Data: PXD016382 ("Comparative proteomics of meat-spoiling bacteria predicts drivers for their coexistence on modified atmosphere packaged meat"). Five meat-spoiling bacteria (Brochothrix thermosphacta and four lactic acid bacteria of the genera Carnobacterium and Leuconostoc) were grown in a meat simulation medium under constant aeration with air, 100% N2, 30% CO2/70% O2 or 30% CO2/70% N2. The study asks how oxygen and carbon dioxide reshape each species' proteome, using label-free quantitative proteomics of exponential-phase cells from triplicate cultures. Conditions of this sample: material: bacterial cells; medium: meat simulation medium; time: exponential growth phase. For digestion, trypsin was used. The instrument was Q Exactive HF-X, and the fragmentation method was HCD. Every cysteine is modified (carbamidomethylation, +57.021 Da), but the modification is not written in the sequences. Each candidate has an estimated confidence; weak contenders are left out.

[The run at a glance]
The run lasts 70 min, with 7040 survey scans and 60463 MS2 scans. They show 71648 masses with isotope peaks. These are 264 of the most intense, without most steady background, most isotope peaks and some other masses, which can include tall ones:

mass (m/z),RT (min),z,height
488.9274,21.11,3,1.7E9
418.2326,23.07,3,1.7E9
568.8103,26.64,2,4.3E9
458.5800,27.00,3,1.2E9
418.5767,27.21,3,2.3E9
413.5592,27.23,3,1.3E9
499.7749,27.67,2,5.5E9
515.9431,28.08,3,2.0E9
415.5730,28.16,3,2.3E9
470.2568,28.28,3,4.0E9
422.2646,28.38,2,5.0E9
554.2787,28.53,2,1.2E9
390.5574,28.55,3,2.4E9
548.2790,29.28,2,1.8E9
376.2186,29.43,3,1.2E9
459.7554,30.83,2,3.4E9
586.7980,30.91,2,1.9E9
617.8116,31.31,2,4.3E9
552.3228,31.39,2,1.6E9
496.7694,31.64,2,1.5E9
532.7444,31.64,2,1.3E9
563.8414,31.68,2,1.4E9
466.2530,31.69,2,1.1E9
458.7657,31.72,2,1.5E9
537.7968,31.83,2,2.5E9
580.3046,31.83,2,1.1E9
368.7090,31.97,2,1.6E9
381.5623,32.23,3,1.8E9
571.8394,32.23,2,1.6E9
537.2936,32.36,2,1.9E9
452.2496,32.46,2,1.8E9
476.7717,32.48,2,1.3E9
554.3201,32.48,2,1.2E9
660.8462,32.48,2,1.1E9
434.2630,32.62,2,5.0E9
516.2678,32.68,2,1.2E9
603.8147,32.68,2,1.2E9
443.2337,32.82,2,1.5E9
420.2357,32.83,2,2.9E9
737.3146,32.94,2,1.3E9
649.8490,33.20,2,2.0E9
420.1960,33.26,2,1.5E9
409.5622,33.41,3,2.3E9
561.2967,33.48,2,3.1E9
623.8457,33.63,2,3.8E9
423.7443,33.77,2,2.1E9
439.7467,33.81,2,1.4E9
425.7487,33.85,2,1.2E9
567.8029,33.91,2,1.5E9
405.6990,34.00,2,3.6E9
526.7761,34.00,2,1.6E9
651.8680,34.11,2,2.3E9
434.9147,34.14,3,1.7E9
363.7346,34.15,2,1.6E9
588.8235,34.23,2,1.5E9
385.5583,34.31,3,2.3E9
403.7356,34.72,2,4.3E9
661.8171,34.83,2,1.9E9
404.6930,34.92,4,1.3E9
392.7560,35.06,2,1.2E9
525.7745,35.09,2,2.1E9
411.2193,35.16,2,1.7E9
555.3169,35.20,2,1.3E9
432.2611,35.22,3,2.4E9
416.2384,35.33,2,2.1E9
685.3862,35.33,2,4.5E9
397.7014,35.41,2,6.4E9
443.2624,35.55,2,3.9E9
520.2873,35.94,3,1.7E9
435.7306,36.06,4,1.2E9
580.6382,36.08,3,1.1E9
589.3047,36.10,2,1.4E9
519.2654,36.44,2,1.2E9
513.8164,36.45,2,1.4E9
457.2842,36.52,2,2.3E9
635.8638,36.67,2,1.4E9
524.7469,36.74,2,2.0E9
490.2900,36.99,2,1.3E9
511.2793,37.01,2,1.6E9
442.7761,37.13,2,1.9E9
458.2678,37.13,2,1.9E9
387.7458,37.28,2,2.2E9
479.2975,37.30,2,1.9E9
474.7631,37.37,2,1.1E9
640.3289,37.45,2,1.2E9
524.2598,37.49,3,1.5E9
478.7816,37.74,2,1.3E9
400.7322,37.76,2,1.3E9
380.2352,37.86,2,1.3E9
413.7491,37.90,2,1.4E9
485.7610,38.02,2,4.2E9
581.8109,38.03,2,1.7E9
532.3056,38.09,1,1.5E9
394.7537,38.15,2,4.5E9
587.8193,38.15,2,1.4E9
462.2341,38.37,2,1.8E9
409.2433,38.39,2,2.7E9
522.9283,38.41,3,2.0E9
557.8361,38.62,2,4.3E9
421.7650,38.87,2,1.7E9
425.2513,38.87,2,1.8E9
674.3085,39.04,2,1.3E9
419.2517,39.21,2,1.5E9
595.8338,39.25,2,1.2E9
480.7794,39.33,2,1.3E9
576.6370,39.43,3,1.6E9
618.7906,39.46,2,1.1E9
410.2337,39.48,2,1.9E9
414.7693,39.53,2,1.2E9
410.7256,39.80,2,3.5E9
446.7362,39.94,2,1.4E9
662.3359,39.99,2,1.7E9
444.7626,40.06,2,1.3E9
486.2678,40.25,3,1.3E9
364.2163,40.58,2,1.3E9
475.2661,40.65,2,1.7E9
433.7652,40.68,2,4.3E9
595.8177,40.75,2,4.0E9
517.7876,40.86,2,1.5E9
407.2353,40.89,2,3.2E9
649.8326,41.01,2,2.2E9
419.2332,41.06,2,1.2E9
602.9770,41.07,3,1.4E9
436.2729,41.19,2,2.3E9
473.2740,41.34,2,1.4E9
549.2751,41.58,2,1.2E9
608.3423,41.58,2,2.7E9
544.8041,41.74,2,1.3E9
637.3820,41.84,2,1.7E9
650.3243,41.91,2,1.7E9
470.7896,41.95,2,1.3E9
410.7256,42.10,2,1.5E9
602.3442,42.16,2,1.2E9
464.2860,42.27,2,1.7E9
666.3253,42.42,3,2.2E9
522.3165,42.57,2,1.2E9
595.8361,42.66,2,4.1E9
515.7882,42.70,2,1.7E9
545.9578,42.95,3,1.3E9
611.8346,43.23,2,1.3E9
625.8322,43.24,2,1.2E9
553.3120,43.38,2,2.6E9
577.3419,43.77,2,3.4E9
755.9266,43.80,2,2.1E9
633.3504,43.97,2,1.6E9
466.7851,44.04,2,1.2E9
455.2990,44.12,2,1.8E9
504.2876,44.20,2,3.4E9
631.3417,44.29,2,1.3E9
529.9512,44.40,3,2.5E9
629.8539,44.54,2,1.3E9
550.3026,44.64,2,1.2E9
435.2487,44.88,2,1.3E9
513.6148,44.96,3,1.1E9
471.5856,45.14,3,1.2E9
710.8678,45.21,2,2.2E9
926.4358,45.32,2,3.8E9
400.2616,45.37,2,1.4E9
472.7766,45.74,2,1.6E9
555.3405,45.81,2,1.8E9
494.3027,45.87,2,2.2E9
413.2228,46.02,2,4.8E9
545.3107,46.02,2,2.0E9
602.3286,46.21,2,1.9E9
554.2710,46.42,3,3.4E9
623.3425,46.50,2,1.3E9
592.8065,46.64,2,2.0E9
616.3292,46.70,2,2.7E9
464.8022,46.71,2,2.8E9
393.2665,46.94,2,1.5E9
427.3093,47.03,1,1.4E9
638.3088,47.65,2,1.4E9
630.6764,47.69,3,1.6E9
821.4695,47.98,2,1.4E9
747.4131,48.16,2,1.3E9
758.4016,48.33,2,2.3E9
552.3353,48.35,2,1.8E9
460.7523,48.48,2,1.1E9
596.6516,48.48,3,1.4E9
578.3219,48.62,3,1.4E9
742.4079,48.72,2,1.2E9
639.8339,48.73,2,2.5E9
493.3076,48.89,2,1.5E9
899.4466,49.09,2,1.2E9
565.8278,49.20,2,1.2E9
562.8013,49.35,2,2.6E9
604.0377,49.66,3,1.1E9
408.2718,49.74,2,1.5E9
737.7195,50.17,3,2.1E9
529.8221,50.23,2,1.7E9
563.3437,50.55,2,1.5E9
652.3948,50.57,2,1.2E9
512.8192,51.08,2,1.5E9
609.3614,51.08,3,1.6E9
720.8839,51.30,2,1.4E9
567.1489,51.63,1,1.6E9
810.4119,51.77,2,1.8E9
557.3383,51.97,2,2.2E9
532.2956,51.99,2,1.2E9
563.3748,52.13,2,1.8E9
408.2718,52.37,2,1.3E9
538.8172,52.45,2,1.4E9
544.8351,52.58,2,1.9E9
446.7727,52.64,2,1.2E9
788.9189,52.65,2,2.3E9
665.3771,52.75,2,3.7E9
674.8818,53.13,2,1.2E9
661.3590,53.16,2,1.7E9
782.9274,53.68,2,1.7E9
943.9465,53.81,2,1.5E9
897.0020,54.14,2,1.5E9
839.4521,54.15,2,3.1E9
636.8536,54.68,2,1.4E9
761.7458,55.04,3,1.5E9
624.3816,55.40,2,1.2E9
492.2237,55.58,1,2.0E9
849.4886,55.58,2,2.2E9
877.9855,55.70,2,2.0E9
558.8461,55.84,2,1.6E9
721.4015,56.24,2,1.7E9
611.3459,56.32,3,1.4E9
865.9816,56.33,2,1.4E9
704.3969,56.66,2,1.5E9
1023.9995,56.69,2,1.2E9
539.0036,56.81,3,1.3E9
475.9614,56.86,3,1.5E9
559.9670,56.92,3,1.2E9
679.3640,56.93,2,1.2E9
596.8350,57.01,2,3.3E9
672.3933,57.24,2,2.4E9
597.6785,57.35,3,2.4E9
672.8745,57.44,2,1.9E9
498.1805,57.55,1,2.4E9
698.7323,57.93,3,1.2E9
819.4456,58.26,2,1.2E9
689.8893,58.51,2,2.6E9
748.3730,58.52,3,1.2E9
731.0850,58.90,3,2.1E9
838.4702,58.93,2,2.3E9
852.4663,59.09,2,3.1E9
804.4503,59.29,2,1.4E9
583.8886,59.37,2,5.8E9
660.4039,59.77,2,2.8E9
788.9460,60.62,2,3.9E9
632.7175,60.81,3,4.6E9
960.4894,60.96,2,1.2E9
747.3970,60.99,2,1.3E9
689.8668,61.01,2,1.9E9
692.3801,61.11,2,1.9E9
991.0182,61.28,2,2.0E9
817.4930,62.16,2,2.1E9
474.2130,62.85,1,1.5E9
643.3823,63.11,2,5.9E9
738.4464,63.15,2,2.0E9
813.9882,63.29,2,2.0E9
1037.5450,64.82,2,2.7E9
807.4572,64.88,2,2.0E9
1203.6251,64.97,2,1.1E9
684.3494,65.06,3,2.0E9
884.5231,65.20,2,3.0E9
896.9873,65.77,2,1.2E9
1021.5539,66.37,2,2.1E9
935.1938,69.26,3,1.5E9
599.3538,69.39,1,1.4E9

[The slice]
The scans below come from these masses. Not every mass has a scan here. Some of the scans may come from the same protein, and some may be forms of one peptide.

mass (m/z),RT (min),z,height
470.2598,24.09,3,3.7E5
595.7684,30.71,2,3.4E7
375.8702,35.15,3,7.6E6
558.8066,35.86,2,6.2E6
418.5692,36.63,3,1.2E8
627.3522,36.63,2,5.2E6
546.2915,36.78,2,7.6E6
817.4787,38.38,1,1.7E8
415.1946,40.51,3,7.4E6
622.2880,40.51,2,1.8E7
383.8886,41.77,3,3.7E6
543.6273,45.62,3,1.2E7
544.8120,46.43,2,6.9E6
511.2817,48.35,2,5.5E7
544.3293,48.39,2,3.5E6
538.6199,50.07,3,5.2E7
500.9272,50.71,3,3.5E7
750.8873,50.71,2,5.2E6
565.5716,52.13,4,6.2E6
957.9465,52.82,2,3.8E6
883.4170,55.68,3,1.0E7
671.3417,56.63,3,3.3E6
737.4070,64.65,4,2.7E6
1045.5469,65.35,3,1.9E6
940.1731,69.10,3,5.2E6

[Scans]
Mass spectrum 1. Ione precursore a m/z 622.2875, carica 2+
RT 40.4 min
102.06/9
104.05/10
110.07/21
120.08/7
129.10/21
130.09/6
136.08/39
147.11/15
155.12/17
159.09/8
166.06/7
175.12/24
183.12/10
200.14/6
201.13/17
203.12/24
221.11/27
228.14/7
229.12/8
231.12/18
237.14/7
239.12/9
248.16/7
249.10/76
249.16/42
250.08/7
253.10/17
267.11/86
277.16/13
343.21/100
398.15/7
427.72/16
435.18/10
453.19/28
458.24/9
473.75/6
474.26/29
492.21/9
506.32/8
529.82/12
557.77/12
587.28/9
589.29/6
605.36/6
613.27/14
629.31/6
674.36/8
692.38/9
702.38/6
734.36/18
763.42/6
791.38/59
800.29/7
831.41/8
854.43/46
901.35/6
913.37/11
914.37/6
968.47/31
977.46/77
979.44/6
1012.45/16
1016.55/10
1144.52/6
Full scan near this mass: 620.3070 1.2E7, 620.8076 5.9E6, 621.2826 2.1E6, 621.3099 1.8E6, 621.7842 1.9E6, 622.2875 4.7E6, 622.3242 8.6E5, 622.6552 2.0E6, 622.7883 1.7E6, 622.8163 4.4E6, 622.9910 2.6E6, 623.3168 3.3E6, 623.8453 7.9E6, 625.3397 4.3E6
Peptide candidates: {"EHWGFEDPAR": "high"}
From: Arsenate reductase (arsC, A0A1D2LTF0)
Ions assigned:
  102.06 a1
  110.07 H immonium
  120.08 F immonium
  159.09 W immonium
  175.12 y1
  239.12 a2
  249.10 b2-H2O
  267.11 b2
  343.21 y3
  435.18 b3-H2O
  453.19 b3
  458.24 y4
  492.21 b4-H2O
  557.77 y9++
  587.28 y5
  734.36 y6
  791.38 y7
  977.46 y8
Likely co-fragmented peptide: HVVGLEGANSAEIDPETK [z=3] - y1 147.11, b2 237.14, y2 248.16, y4 474.26, b5 506.32, y5 589.29, b7 692.38, b8 763.42

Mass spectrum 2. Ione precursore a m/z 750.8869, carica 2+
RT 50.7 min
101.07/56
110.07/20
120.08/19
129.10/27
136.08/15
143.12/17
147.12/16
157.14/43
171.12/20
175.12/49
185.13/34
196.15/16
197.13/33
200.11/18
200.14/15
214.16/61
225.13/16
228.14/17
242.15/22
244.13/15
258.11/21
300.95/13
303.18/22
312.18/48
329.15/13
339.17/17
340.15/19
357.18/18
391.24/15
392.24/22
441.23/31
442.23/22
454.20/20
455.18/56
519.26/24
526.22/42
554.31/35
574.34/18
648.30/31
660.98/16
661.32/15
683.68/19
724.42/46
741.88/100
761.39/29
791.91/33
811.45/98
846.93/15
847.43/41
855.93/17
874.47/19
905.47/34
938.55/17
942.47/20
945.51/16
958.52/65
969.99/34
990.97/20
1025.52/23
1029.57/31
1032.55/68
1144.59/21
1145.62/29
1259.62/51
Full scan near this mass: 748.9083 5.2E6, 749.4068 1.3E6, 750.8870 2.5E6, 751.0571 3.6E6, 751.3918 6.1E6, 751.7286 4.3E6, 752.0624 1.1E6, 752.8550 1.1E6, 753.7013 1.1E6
Peptide candidates: {"QLDDAFSGIIEHR": "high"}
From: 5-amino-6-ribitylamino-2,4(1H, 3H)-pyrimidinedione 5'-phosphate phosphatase (Promiscuous) (ribZC, A0A1D2KYN2)
Ions assigned:
  101.07 a1
  110.07 H immonium
  120.08 F immonium
  143.12 int. GI-CO
  171.12 int. GI
  175.12 y1
  214.16 a2
  225.13 b2-NH3
  242.15 b2
  312.18 y2
  339.17 b3-H2O
  340.15 b3-NH3
  357.18 b3
  441.23 y3
  454.20 b4-H2O
  455.18 b4-NH3
  526.22 b5-NH3
  554.31 y4
  724.42 y6
  741.88 precursor-H2O++
  811.45 y7
  958.52 y8
  1029.57 y9
  1144.59 y10
  1259.62 y11
Likely co-fragmented peptide: LAQEVQGNEHISALIESEQR [z=3] - b2 185.13, y2 303.18, b4 442.23, y4 519.26, y5 648.30, y6 761.39, y7 874.47, y8 945.51, y9 1032.55

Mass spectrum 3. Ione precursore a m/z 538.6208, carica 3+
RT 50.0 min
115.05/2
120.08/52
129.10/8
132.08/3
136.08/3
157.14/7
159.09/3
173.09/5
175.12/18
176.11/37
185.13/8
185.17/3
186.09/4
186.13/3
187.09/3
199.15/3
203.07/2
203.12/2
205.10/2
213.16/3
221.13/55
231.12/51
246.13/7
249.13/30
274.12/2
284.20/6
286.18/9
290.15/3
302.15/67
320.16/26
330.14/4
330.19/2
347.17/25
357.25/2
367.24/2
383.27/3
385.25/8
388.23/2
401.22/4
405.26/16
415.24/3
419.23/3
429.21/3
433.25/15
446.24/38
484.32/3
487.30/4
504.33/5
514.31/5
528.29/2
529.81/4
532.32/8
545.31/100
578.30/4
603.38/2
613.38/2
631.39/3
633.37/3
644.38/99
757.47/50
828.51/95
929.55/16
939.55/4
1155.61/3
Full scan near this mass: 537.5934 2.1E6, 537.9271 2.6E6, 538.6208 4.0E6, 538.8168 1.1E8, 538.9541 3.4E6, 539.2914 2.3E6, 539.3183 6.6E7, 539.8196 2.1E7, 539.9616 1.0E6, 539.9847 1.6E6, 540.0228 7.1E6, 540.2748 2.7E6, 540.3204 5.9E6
Peptide candidates: {"SWGKPYEYLELTK": "low"}
From: 5-amino-6-ribitylamino-2,4(1H, 3H)-pyrimidinedione 5'-phosphate phosphatase (Promiscuous) (ribZC, A0A1D2KYN2), if the peptide is right
Ions assigned:
  136.08 Y immonium
  159.09 W immonium
  246.13 a2
  274.12 b2
  578.30 y9++
  1155.61 y9

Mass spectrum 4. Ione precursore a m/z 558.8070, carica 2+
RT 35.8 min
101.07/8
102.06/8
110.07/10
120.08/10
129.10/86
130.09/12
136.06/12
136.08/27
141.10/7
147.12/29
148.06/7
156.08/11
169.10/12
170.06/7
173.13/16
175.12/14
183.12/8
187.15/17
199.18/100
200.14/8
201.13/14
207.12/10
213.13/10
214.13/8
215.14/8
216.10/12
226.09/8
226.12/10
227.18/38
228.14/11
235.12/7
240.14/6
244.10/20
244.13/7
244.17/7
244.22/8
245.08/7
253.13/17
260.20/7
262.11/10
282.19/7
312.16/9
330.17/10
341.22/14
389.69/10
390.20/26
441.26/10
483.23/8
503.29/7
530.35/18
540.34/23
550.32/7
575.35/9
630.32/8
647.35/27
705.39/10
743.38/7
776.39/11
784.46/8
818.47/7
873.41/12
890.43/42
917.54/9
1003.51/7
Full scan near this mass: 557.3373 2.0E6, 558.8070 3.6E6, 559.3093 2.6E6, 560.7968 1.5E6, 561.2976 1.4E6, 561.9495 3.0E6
Peptide candidates: {"LLNEGSLKNE": "high"}
From: MarR family transcriptional regulator (BTBSAS_110052, A0A1D2KYV2)
Ions assigned:
  102.06 E immonium
  148.06 y1
  199.18 a2
  227.18 b2
  244.10 y2-H2O
  245.08 y2-NH3
  262.11 y2
  341.22 b3
  390.20 y3
  503.29 y4
  630.32 y6-NH3
  647.35 y6
  776.39 y7
  873.41 y8-NH3
  890.43 y8
  1003.51 y9

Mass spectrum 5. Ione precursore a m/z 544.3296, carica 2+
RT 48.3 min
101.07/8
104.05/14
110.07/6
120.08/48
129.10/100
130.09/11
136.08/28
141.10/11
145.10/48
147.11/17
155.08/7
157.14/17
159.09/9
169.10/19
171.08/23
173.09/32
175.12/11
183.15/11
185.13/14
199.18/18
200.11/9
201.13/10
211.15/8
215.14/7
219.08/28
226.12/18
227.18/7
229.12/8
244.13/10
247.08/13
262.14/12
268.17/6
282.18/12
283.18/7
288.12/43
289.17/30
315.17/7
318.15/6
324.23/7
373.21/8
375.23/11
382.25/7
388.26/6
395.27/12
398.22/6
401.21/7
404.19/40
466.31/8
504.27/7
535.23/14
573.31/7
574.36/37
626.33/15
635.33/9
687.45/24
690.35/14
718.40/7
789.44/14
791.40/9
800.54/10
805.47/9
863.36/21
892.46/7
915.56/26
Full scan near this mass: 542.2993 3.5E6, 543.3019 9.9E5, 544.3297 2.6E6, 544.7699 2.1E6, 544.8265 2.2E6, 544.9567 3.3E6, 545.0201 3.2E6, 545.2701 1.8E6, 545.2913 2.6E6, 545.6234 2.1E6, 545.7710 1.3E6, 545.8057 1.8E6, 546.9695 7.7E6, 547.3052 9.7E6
Peptide candidates: {"TADLISVQIK": "high"}
From: Predicted membrane protein (BTBSAS_100024, A0A1D2LZA2)
Ions assigned:
  101.07 Q immonium
  129.10 y1-H2O
  130.09 y1-NH3
  145.10 a2
  147.11 y1
  155.08 b2-H2O
  173.09 b2
  288.12 b3
  315.17 int. SVQ
  373.21 a4
  388.26 y3
  401.21 b4
  574.36 y5
  687.45 y6
  800.54 y7
  915.56 y8
Likely co-fragmented peptide: DMIKPGVTTWEIDK [z=3] - b2 247.08, y2 262.14, y3 375.23, y4 504.27, y5 690.35, y6 791.40, y7 892.46

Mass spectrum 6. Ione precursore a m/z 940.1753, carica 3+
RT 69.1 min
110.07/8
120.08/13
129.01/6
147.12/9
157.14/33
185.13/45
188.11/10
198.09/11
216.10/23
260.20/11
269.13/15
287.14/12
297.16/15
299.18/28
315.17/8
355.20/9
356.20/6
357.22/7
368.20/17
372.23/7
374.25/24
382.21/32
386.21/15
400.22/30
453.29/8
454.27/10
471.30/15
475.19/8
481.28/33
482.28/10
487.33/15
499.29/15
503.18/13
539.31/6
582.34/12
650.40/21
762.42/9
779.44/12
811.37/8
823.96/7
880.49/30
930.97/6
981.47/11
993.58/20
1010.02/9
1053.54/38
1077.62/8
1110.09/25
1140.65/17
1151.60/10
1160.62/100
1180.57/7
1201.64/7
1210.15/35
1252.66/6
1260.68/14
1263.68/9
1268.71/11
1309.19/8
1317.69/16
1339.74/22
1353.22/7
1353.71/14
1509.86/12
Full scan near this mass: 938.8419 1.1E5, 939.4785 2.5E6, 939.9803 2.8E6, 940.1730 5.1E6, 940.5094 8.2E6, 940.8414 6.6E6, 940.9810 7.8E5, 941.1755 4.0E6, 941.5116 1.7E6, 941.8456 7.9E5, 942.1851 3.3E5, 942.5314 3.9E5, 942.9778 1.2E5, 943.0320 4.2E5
Peptide candidates: {"IANTVTLSNEEHGIAQFLTEYLNLK": "high"}
From: 5-amino-6-ribitylamino-2,4(1H, 3H)-pyrimidinedione 5'-phosphate phosphatase (Promiscuous) (ribZC, A0A1D2KYN2)
Ions assigned:
  110.07 H immonium
  120.08 F immonium
  147.12 y1
  157.14 a2
  185.13 b2
  188.11 int. NT-CO
  198.09 int. NT-H2O
  216.10 int. NT
  260.20 y2
  269.13 int. ANT-H2O
  287.14 int. ANT
  297.16 int. NTV-H2O
  299.18 b3
  315.17 int. NTV
  357.22 y3-NH3
  372.23 a4
  374.25 y3
  382.21 b4-H2O
  386.21 int. ANTV
  400.22 b4
  471.30 a5
  481.28 b5-H2O
  487.33 y4
  499.29 b5
  582.34 b6-H2O
  650.40 y5
  779.44 y6
  823.96 y14++
  880.49 y7
  993.58 y8
  1010.02 y17++
  1053.54 y18++
  1110.09 y19++
  1140.65 y9
  1151.60 y20-H2O++
  1160.62 y20++
  1201.64 y21-NH3++
  1210.15 y21++
  1260.68 y22++
  1268.71 y10
  1309.19 y23-NH3++
  1317.69 y23++
  1339.74 y11
  1353.22 y24++
  1353.71 y24++ iso1
  1509.86 y13

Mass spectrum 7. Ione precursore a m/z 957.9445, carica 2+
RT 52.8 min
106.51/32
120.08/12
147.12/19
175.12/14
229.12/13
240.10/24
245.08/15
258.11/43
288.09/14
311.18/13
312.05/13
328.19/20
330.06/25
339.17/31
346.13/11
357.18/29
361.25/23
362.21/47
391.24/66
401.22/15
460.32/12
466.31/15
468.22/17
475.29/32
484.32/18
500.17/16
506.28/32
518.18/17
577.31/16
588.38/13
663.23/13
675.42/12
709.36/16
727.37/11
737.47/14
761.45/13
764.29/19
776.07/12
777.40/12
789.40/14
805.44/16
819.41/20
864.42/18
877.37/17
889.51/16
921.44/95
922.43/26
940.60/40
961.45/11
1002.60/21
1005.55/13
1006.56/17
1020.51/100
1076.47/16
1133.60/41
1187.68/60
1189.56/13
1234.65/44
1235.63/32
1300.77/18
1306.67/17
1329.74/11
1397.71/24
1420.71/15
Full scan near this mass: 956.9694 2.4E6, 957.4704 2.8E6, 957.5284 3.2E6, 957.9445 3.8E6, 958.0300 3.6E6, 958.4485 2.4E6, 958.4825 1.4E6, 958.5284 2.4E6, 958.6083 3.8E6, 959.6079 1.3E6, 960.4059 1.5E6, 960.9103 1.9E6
Peptide candidates: {"GDDETYTIVGSAEADPFK": "high"}
From: Transcription elongation factor GreA (greA, A0A1D2L036)
Ions assigned:
  120.08 F immonium
  147.12 y1
  288.09 b3
  346.13 int. DET
  391.24 y3
  500.17 b5-H2O
  518.18 b5
  577.31 y5
  663.23 b6-H2O
  764.29 b7-H2O
  777.40 y7
  864.42 y8
  877.37 b8-H2O
  921.44 y9
  1020.51 y10
  1133.60 y11
  1234.65 y12
  1397.71 y13
Likely co-fragmented peptide: VIDVNNALDGDGPFSPER [z=2] - y1 175.12, b3 328.19, y3 401.22, y7 789.40, y9 961.45, y11 1189.56

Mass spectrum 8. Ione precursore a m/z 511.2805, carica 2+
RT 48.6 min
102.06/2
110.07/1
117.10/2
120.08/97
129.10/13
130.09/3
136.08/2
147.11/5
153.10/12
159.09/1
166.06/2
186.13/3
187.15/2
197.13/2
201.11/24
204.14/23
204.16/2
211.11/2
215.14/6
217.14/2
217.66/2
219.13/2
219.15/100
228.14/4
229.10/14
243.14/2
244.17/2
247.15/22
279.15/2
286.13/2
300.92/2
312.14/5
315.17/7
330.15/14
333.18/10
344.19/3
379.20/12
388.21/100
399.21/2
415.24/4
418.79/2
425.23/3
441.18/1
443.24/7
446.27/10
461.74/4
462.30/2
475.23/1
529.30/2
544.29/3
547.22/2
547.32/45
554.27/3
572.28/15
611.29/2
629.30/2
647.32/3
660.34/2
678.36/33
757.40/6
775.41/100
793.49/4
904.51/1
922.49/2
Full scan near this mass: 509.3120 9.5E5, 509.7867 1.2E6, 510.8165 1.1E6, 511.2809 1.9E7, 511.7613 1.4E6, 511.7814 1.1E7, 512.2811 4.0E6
Peptide candidates: {"VFPMTLEGK": "high"}
From: Transcription elongation factor GreA (greA, A0A1D2L036)
Ions assigned:
  102.06 E immonium
  120.08 F immonium
  129.10 y1-H2O
  130.09 y1-NH3
  147.11 y1
  186.13 y2-H2O
  187.15 int. TL-CO
  197.13 int. TL-H2O
  201.11 int. PM-CO
  204.14 y2
  215.14 int. TL
  219.15 a2
  229.10 int. PM
  243.14 int. LE
  247.15 b2
  312.14 int. PMT-H2O
  315.17 y3-H2O
  330.15 int. PMT
  333.18 y3
  344.19 int. TLE
  379.20 y7-H2O++
  388.21 y7++
  443.24 int. PMTL
  446.27 y4
  461.74 y8++
  475.23 int. MTLE
  529.30 y5-H2O
  547.32 y5
  572.28 int. PMTLE
  629.30 int. PMTLEG
  660.34 y6-H2O
  678.36 y6
  757.40 y7-H2O
  775.41 y7
  922.49 y8

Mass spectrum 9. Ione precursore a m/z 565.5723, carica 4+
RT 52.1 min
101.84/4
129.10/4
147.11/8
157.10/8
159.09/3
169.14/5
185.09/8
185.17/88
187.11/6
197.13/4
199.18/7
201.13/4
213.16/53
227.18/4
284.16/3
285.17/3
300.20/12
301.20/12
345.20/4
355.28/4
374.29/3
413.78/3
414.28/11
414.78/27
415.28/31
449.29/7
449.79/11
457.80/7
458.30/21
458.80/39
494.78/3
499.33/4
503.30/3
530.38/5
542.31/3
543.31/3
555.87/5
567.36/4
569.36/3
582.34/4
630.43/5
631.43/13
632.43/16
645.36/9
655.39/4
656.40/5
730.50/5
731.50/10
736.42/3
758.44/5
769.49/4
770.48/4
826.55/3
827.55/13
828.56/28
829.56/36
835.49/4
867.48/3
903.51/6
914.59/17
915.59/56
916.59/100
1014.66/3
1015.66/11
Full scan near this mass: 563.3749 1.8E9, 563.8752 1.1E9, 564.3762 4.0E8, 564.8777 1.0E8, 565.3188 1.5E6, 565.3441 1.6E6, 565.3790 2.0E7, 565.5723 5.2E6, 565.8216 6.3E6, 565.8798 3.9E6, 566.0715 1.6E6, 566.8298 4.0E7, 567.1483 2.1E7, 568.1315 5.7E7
Peptide candidates: {"KLLPDWNVESAGIVAHGINPK selected as M+1": "medium"}
From: Arsenate reductase (arsC, A0A1D2LTF0), if the peptide is right
Ions assigned:
  129.10 y1-H2O
  147.11 y1
  159.09 W immonium
  169.14 b3-H2O++
  355.28 b3
  503.30 y10++
  567.36 b5
  582.34 y12++
  736.42 y7
  835.49 y8
  867.48 b7

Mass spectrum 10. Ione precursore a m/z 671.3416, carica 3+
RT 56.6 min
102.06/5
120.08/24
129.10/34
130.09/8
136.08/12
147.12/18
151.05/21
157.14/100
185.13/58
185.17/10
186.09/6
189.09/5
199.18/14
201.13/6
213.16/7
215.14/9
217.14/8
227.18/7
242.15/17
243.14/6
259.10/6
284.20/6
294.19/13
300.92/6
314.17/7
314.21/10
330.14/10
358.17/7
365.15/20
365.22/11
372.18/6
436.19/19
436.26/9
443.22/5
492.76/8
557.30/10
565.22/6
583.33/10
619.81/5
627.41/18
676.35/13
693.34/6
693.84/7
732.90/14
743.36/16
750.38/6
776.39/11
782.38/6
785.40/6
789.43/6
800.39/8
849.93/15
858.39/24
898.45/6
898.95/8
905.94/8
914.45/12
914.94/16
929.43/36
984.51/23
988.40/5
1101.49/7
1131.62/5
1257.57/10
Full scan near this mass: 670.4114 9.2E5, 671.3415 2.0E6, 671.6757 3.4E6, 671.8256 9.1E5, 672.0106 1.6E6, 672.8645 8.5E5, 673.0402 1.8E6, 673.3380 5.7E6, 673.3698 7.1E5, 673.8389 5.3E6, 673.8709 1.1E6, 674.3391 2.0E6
Peptide candidates: {"ALEEALKNDVADCFAAFK": "high"}
From: MarR family transcriptional regulator (BTBSAS_110052, A0A1D2KYV2)
Ions assigned:
  102.06 E immonium
  120.08 F immonium
  129.10 y1-H2O
  130.09 y1-NH3
  147.12 y1
  157.14 a2
  185.13 b2
  215.14 int. LE-CO
  243.14 int. LE
  259.10 int. EE
  294.19 y2
  314.17 b3
  330.14 int. EEA
  365.22 y3
  372.18 y6++
  436.26 y4
  443.22 b4
  492.76 b9++
  583.33 y5
  693.34 y12++
  693.84 y12++ iso1
  743.36 y6
  776.39 y14-H2O++
  785.40 y14++
  849.93 y15++
  858.39 y7
  905.94 y16-NH3++
  914.45 y16++
  914.94 y16++ iso1
  929.43 y8
  984.51 b9
  1257.57 y11

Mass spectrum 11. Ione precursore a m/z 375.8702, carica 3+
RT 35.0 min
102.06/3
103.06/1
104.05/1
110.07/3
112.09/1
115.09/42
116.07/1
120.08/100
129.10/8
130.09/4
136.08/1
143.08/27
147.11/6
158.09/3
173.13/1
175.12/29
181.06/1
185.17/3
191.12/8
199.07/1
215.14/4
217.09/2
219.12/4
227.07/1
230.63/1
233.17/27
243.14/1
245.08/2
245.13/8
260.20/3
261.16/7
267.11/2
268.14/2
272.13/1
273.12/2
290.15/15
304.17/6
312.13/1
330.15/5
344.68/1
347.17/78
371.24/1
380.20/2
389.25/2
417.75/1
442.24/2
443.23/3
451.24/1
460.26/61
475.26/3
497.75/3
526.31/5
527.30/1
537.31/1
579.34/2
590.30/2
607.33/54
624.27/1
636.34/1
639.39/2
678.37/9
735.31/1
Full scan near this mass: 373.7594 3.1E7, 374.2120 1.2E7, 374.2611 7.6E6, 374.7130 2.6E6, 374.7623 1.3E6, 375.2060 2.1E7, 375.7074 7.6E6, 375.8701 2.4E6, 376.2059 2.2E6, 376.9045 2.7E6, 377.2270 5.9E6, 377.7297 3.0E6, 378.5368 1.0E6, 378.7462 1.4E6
Peptide candidates: {"LEDEIHELK": "fairly high"}
From: Transcription elongation factor GreA (greA, A0A1D2L036)
Ions assigned:
  102.06 E immonium
  110.07 H immonium
  129.10 y1-H2O
  130.09 y1-NH3
  147.11 y1
  215.14 a2
  243.14 b2
  260.20 y2
  371.24 y3-H2O
  389.25 y3
  442.24 y7++
  497.75 y8-H2O++
  526.31 y4
  639.39 y5

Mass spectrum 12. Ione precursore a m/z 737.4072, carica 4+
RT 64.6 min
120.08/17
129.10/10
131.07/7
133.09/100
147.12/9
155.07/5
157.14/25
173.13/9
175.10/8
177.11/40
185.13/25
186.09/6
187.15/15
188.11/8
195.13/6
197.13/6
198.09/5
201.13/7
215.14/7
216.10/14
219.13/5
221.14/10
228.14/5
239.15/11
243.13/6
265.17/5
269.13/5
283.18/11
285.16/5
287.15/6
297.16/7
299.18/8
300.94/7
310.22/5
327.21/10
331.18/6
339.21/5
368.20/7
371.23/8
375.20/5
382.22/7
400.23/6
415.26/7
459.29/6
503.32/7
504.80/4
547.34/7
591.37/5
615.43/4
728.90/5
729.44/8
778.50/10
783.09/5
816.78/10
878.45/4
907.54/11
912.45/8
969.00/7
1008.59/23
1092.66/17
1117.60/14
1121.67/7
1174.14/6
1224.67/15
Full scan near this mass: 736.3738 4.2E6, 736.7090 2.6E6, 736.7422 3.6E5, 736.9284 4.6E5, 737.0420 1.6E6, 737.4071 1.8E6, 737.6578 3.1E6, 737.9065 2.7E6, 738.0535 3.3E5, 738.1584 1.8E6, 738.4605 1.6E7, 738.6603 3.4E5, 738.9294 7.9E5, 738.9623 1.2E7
Compared with scan 6, this peptide measures about 128.10 Da heavier. The peaks in common include scan 6's b2, b3, b4 and y1. Moved by the same mass, divided by the ion's charge: that scan's y4 to 615.43 (y5 here), y6 to 907.54 (y7 here), y7 to 1008.59 (y8 here), y8 to 1121.67 (y9 here), y18++ to 1117.60 (y19++ here).
Peptide candidates: {"IANTVTLSNEEHGIAQFLTEYLNLKK": "fairly high"}
From: 5-amino-6-ribitylamino-2,4(1H, 3H)-pyrimidinedione 5'-phosphate phosphatase (Promiscuous) (ribZC, A0A1D2KYN2)
Ions assigned:
  120.08 F immonium
  129.10 y1-H2O
  147.12 y1
  157.14 a2
  185.13 b2
  299.18 b3
  382.22 b4-H2O
  400.23 b4
  415.26 int. TVTL
  504.80 y8++
  615.43 y5
  783.09 y20+++
  816.78 y21+++
  907.54 y7
  1008.59 y8
  1117.60 y19++
  1121.67 y9
  1174.14 y20++
  1224.67 y21++

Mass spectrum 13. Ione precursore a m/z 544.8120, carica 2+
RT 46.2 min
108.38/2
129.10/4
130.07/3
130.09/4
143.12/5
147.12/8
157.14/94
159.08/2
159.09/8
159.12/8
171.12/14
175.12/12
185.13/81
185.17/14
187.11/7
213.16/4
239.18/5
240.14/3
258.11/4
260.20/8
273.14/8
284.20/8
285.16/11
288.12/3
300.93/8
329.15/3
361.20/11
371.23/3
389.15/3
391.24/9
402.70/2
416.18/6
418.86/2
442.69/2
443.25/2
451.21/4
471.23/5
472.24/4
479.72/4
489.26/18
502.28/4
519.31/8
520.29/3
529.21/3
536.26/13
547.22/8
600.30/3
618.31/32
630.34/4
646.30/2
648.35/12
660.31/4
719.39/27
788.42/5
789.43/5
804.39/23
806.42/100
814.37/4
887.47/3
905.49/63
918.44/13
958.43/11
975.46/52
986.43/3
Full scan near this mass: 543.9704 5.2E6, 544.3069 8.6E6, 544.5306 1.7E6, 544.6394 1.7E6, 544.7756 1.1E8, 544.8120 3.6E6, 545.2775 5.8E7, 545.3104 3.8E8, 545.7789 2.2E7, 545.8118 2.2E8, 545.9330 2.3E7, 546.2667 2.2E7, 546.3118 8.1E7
Peptide candidates: unassigned

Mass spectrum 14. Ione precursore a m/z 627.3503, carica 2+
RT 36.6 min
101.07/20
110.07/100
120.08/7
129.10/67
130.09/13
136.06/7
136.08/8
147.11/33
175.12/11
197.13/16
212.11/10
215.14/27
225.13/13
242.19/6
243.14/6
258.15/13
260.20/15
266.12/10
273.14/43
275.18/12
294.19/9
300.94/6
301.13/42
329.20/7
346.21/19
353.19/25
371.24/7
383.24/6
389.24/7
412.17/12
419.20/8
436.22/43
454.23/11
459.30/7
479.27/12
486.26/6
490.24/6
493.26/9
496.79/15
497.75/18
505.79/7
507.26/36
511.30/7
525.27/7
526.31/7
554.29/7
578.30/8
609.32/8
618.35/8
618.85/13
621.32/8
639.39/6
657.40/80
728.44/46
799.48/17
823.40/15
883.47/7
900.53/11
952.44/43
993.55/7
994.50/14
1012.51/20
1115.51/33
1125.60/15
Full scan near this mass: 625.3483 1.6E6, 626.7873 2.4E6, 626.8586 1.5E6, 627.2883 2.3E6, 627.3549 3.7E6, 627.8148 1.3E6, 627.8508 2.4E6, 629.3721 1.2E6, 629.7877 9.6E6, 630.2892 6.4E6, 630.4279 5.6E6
Against scan 11, the neutral mass is about 128.10 Da heavier. Recurring here: that scan's y1, y2, y3, y4 and y5. Shifted by that mass: scan 11's b2 to 371.24 (b3 here).
Peptide candidates: {"KLEDEIHELK": "high"}
From: Transcription elongation factor GreA (greA, A0A1D2L036)
Ions assigned:
  110.07 H immonium
  129.10 y1-H2O
  130.09 y1-NH3
  147.11 y1
  242.19 b2
  260.20 y2
  371.24 b3
  389.24 y3
  486.26 b4
  497.75 b8++
  526.31 y4
  554.29 b9++
  618.35 precursor-H2O++
  639.39 y5
  883.47 y7
  994.50 b8
  1012.51 y8
  1125.60 y9

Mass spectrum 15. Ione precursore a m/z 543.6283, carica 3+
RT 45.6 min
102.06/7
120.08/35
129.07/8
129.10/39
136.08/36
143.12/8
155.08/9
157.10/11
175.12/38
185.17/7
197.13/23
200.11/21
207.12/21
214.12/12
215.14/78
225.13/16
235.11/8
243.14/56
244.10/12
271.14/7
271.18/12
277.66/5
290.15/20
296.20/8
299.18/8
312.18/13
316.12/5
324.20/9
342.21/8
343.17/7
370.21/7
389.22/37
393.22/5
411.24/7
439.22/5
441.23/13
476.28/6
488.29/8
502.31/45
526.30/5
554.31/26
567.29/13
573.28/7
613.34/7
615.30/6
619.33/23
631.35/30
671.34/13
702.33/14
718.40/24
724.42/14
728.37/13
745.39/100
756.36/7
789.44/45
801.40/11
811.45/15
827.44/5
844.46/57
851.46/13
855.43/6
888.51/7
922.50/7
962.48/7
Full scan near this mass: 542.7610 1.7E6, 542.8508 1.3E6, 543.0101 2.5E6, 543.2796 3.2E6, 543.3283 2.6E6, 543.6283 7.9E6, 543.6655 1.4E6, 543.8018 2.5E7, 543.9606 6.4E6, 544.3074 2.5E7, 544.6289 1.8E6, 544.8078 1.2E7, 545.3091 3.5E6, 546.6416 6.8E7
Relative to scan 2, this peptide measures about 128.10 Da heavier. Recurring here: scan 2's y1, y2, y3, y4, y6 and y7.
Peptide candidates: {"KQLDDAFSGIIEHR": "high"}
From: 5-amino-6-ribitylamino-2,4(1H, 3H)-pyrimidinedione 5'-phosphate phosphatase (Promiscuous) (ribZC, A0A1D2KYN2)
Ions assigned:
  102.06 E immonium
  120.08 F immonium
  175.12 y1
  277.66 y4++
  312.18 y2
  441.23 y3
  554.31 y4
  671.34 b6
  724.42 y6
  801.40 b7-NH3
  811.45 y7
  962.48 b9
Likely co-fragmented peptide: AGAVAVMALER [z=2] - b2 129.07, b3 200.11, b4 299.18, b5 370.21, y4 488.29, y5 619.33, y6 718.40, y7 789.44, y8 888.51

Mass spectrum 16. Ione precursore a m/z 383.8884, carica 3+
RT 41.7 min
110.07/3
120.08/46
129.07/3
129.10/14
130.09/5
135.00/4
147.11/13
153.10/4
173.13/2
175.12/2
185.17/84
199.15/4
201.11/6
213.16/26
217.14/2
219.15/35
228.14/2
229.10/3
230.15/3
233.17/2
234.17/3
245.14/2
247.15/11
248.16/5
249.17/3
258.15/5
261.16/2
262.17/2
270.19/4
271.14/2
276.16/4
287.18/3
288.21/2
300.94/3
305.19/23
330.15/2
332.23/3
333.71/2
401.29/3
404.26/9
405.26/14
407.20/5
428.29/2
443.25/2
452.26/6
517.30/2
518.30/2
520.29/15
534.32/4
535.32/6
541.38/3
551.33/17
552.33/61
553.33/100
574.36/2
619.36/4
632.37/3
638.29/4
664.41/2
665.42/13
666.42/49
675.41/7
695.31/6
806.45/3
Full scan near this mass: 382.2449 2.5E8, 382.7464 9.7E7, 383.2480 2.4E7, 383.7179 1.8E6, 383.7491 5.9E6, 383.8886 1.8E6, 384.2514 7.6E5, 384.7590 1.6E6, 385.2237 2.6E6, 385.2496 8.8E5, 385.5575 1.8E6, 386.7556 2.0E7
Against scan 8, the neutral mass is about 128.10 Da heavier. Shared peaks include that scan's b2 and y1. Shifted by that mass, divided by the ion's charge: that scan's y2 to 332.23 (y3 here), y4 to 574.36 (y5 here), y5 to 675.41 (y6 here), y6 to 806.45 (y7 here), y7++ to 452.26 (y8++ here).
Peptide candidates: {"VFPMTLEGKK": "high"}
From: Transcription elongation factor GreA (greA, A0A1D2L036)
Ions assigned:
  120.08 F immonium
  129.10 y1-H2O
  130.09 y1-NH3
  147.11 y1
  219.15 a2
  247.15 b2
  332.23 y3
  443.25 y8-H2O++
  452.26 y8++
  574.36 y5
  675.41 y6
  806.45 y7

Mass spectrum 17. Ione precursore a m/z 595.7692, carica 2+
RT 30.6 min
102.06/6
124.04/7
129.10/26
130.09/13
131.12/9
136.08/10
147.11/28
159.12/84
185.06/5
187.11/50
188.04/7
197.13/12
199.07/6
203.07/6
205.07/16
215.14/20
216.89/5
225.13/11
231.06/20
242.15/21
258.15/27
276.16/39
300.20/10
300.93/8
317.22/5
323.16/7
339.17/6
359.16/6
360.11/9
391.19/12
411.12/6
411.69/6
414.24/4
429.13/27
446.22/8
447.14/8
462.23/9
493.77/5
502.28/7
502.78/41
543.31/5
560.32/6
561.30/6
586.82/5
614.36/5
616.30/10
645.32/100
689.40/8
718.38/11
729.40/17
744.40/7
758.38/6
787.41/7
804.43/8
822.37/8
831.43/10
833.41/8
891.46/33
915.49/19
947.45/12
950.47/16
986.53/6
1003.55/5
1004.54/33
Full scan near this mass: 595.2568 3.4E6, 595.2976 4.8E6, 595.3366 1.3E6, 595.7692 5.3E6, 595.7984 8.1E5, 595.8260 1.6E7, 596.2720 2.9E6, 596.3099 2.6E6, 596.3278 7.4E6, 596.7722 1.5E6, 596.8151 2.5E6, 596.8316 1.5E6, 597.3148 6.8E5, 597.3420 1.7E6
Peptide candidates: {"DDESVPQNMR": "fairly high"}
From: 5-amino-6-ribitylamino-2,4(1H, 3H)-pyrimidinedione 5'-phosphate phosphatase (Promiscuous) (ribZC, A0A1D2KYN2)
Ions assigned:
  102.06 E immonium
  203.07 a2
  231.06 b2
  323.16 y5++
  360.11 b3
  429.13 b4-H2O
  447.14 b4
  645.32 y5
  744.40 y6
  831.43 y7

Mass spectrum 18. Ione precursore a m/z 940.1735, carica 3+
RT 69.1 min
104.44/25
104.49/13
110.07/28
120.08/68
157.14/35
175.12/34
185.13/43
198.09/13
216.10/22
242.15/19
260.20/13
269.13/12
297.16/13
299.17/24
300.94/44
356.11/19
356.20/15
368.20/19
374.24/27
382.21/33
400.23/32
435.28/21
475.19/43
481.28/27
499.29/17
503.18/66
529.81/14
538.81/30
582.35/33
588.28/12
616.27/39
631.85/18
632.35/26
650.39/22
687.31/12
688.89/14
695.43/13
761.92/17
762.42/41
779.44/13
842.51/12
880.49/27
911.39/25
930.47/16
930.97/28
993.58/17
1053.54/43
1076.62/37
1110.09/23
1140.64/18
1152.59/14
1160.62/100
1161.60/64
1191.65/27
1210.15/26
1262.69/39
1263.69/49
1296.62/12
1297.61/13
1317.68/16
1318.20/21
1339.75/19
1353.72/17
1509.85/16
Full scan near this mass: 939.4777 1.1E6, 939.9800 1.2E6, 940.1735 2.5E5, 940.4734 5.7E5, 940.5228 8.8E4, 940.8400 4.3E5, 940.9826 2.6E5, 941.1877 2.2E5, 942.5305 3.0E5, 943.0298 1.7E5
Same precursor as scan 6 and at about the same time. Shared peaks include scan 6's y9, y11, y13, y18++, y19++, y20++, y21++ and y23++.
Peptide candidates: {"IANTVTLSNEEHGIAQFLTEYLNLK": "high"}
From: 5-amino-6-ribitylamino-2,4(1H, 3H)-pyrimidinedione 5'-phosphate phosphatase (Promiscuous) (ribZC, A0A1D2KYN2)
Ions assigned:
  110.07 H immonium
  120.08 F immonium
  157.14 a2
  185.13 b2
  198.09 int. NT-H2O
  216.10 int. NT
  242.15 int. GIA
  260.20 y2
  299.17 b3
  374.24 y3
  382.21 b4-H2O
  400.23 b4
  481.28 b5-H2O
  499.29 b5
  650.39 y5
  762.42 y6-NH3
  779.44 y6
  880.49 y7
  993.58 y8
  1053.54 y18++
  1110.09 y19++
  1140.64 y9
  1160.62 y20++
  1210.15 y21++
  1317.68 y23++
  1339.75 y11
  1509.85 y13

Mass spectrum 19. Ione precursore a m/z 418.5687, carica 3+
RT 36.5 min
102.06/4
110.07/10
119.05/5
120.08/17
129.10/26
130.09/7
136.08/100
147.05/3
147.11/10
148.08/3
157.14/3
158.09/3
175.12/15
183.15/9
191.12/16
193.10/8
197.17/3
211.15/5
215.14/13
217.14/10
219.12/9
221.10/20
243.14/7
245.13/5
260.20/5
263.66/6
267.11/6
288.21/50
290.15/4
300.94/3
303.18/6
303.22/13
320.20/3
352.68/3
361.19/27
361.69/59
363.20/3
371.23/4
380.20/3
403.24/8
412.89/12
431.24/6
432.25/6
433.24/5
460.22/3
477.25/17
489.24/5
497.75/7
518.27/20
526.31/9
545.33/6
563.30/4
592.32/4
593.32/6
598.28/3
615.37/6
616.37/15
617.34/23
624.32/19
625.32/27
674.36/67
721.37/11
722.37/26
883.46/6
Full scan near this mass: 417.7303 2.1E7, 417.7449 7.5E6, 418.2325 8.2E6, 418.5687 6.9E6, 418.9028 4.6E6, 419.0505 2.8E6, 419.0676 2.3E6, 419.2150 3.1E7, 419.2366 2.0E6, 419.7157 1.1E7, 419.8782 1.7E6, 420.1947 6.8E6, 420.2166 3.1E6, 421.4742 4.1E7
Same neutral mass as scan 14, in a different charge state and at about the same time. Shared peaks include scan 14's b3, b8++, y1, y2, y4 and y7.
Peptide candidates: {"KLEDEIHELK": "fairly high"}
From: Transcription elongation factor GreA (greA, A0A1D2L036)
Ions assigned:
  102.06 E immonium
  110.07 H immonium
  129.10 y1-H2O
  130.09 y1-NH3
  147.11 y1
  260.20 y2
  263.66 y4++
  320.20 y5++
  371.23 b3
  412.89 precursor-NH3+++
  489.24 b8-NH3++
  497.75 b8++
  526.31 y4
  563.30 y9++
  598.28 b5-NH3
  883.46 y7

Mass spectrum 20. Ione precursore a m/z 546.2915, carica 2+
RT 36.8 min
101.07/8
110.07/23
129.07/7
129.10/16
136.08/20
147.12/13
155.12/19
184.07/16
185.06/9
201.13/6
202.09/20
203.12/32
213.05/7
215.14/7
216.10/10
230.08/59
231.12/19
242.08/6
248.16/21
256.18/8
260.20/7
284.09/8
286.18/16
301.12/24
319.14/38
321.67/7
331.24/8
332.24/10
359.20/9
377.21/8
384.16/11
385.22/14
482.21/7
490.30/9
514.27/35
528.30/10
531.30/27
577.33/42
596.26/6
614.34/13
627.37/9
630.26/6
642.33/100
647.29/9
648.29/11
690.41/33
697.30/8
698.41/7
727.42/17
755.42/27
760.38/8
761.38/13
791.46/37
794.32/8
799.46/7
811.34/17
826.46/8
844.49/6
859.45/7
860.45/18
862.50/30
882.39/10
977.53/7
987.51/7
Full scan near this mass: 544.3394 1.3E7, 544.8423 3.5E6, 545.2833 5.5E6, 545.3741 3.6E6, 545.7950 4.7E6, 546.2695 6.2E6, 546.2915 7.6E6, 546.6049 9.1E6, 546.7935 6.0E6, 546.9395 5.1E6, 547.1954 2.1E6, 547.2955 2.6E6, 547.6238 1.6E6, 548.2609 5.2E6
Peptide candidates: {"NDATISLETK": "high"}
From: 5-amino-6-ribitylamino-2,4(1H, 3H)-pyrimidinedione 5'-phosphate phosphatase (Promiscuous) (ribZC, A0A1D2KYN2)
Ions assigned:
  129.10 y1-H2O
  147.12 y1
  202.09 a2
  213.05 b2-NH3
  230.08 b2
  248.16 y2
  284.09 b3-NH3
  286.18 int. ATI
  301.12 b3
  359.20 y3-H2O
  377.21 y3
  384.16 b4-H2O
  490.30 y4
  577.33 y5
  690.41 y6
  791.46 y7
  844.49 y8-H2O
  862.50 y8
  977.53 y9
Likely co-fragmented peptide: RVEEQLANTNYHY [z=3] - b2 256.18, y2 319.14, b3 385.22, y3 482.21, b4 514.27, y4 596.26, b5 642.33, y5 697.30, b6 755.42, y6 811.34, b7 826.46, y7 882.39

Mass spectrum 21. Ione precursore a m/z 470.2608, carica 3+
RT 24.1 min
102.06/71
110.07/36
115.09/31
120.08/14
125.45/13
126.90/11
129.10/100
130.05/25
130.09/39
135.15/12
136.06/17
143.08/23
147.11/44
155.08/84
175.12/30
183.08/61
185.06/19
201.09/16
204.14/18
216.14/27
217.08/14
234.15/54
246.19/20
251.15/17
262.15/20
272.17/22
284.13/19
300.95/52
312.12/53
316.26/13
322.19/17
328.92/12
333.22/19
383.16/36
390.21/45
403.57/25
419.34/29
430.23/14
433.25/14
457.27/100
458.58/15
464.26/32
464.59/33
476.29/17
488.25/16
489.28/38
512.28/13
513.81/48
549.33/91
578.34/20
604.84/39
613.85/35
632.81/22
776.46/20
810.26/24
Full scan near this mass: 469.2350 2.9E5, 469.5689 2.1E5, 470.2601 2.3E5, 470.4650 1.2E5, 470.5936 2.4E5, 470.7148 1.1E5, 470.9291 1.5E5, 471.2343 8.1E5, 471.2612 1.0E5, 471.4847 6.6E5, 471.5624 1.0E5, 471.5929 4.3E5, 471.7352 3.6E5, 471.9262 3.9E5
Peptide candidates: {"EAE[Dehydrated]AIHKDTVVSK": "fairly high", "E[Dehydrated]AEAIHKDTVVSK": "very low"}
The peaks do not settle the modification site.
From: Predicted membrane protein (BTBSAS_100024, A0A1D2LZA2)
Ions assigned (top candidate):
  102.06 a1
  110.07 H immonium
  129.10 y1-H2O
  130.09 y1-NH3
  147.11 y1
  183.08 b2-H2O
  201.09 b2
  216.14 y2-H2O
  217.08 int. DT
  234.15 y2
  251.15 int. IH
  284.13 a3
  312.12 b3
  322.19 int. AIH
  333.22 y3
  383.16 b4
  403.57 y11+++
  457.27 y8++
  464.26 precursor-H2O+++
  464.59 precursor-H2O+++ iso1
  513.81 y9++
  549.33 y10++
  604.84 y11++
  776.46 y7

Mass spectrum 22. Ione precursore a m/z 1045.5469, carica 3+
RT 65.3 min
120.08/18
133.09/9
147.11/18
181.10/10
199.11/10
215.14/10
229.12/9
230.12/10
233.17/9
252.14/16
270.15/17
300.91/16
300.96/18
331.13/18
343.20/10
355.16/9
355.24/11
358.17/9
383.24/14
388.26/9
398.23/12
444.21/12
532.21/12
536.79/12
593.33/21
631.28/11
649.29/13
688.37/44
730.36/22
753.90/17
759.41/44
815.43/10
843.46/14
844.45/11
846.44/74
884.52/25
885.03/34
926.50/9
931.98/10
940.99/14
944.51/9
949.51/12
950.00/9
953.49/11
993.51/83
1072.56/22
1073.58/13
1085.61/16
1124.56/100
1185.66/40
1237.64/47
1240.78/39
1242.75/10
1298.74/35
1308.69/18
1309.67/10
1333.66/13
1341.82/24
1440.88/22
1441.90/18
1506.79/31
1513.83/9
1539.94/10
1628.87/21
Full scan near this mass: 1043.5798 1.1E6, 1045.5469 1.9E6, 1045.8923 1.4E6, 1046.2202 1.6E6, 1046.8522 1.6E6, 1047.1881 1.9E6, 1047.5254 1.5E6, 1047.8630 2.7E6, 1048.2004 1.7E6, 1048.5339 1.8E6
Peptide candidates: {"FIHFGQLTQLITNDPTAIMFSAGNEQLK": "fairly high"}
From: 5-amino-6-ribitylamino-2,4(1H, 3H)-pyrimidinedione 5'-phosphate phosphatase (Promiscuous) (ribZC, A0A1D2KYN2)
Ions assigned:
  120.08 F immonium
  147.11 y1
  181.10 int. PT-H2O
  199.11 int. PT
  215.14 int. LT
  230.12 int. TQ
  233.17 a2
  252.14 int. PTA-H2O
  270.15 int. PTA
  331.13 int. TND
  343.20 int. QLT
  355.24 int. QLI
  383.24 int. PTAI
  388.26 y3
  398.23 b3
  444.21 int. ITND
  536.79 b9++
  593.33 b10++
  688.37 y6
  753.90 y14++
  759.41 y7
  843.46 b7
  846.44 y8
  926.50 b8-H2O
  940.99 b17-NH3++
  944.51 b8
  949.51 b17++
  993.51 y9
  1072.56 b9
  1124.56 y10
  1185.66 b10
  1237.64 y11
  1298.74 b11
  1308.69 y12
  1309.67 b24++
  1506.79 y14
  1513.83 b13
  1628.87 b14
Likely co-fragmented peptide: FEDGTVVTPALLIETGVISK [z=2] - b6 649.29, y12 1240.78, y13 1341.82, y14 1440.88

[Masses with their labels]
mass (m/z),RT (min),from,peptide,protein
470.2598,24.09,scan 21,EAE[Dehydrated]AIHKDTVVSK (site uncertain),Predicted membrane protein (A0A1D2LZA2)
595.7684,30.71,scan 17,DDESVPQNMR,ribZC
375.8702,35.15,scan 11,LEDEIHELK,greA
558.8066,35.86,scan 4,LLNEGSLKNE,MarR family transcriptional regulator (A0A1D2KYV2)
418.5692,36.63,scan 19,KLEDEIHELK,greA
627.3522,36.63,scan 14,KLEDEIHELK,greA
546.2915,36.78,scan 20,NDATISLETK,ribZC
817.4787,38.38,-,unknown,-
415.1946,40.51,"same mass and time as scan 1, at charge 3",EHWGFEDPAR,arsC
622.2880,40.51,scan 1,EHWGFEDPAR,arsC
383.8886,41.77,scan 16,VFPMTLEGKK,greA
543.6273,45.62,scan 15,KQLDDAFSGIIEHR,ribZC
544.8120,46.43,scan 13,unknown,-
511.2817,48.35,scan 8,VFPMTLEGK,greA
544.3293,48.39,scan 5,TADLISVQIK,Predicted membrane protein (A0A1D2LZA2)
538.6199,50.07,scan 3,SWGKPYEYLELTK (uncertain),"ribZC, if the peptide is right"
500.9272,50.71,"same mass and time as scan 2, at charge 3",QLDDAFSGIIEHR,ribZC
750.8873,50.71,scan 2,QLDDAFSGIIEHR,ribZC
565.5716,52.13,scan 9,KLLPDWNVESAGIVAHGINPK selected as M+1 (uncertain),"arsC, if the peptide is right"
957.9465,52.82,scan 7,GDDETYTIVGSAEADPFK,greA
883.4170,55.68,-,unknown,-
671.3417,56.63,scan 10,ALEEALKNDVADCFAAFK,MarR family transcriptional regulator (A0A1D2KYV2)
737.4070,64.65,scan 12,IANTVTLSNEEHGIAQFLTEYLNLKK,ribZC
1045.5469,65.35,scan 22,FIHFGQLTQLITNDPTAIMFSAGNEQLK,ribZC
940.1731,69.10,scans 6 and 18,IANTVTLSNEEHGIAQFLTEYLNLK,ribZC

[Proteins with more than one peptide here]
- Scans 2, 6, 12, 15, 17, 18, 20 and 22: 7 peptides of 5-amino-6-ribitylamino-2,4(1H, 3H)-pyrimidinedione 5'-phosphate phosphatase (Promiscuous) (ribZC, A0A1D2KYN2). These scans cover residues 17-26, 119-128, 134-161, 165-178 and 246-271 of its 276 residues. Scan 3 may belong here too.
- Scans 4 and 10: 2 peptides of MarR family transcriptional regulator (BTBSAS_110052, A0A1D2KYV2). These scans cover residues 99-116 and 135-144 of its 144 residues.
- Scans 5 and 21: 2 peptides of Predicted membrane protein (BTBSAS_100024, A0A1D2LZA2). These scans cover residues 97-119 of its 239 residues.
- Scans 7, 8, 11, 14, 16 and 19: 5 peptides of Transcription elongation factor GreA (greA, A0A1D2L036). These scans cover residues 19-38 and 115-132 of its 172 residues.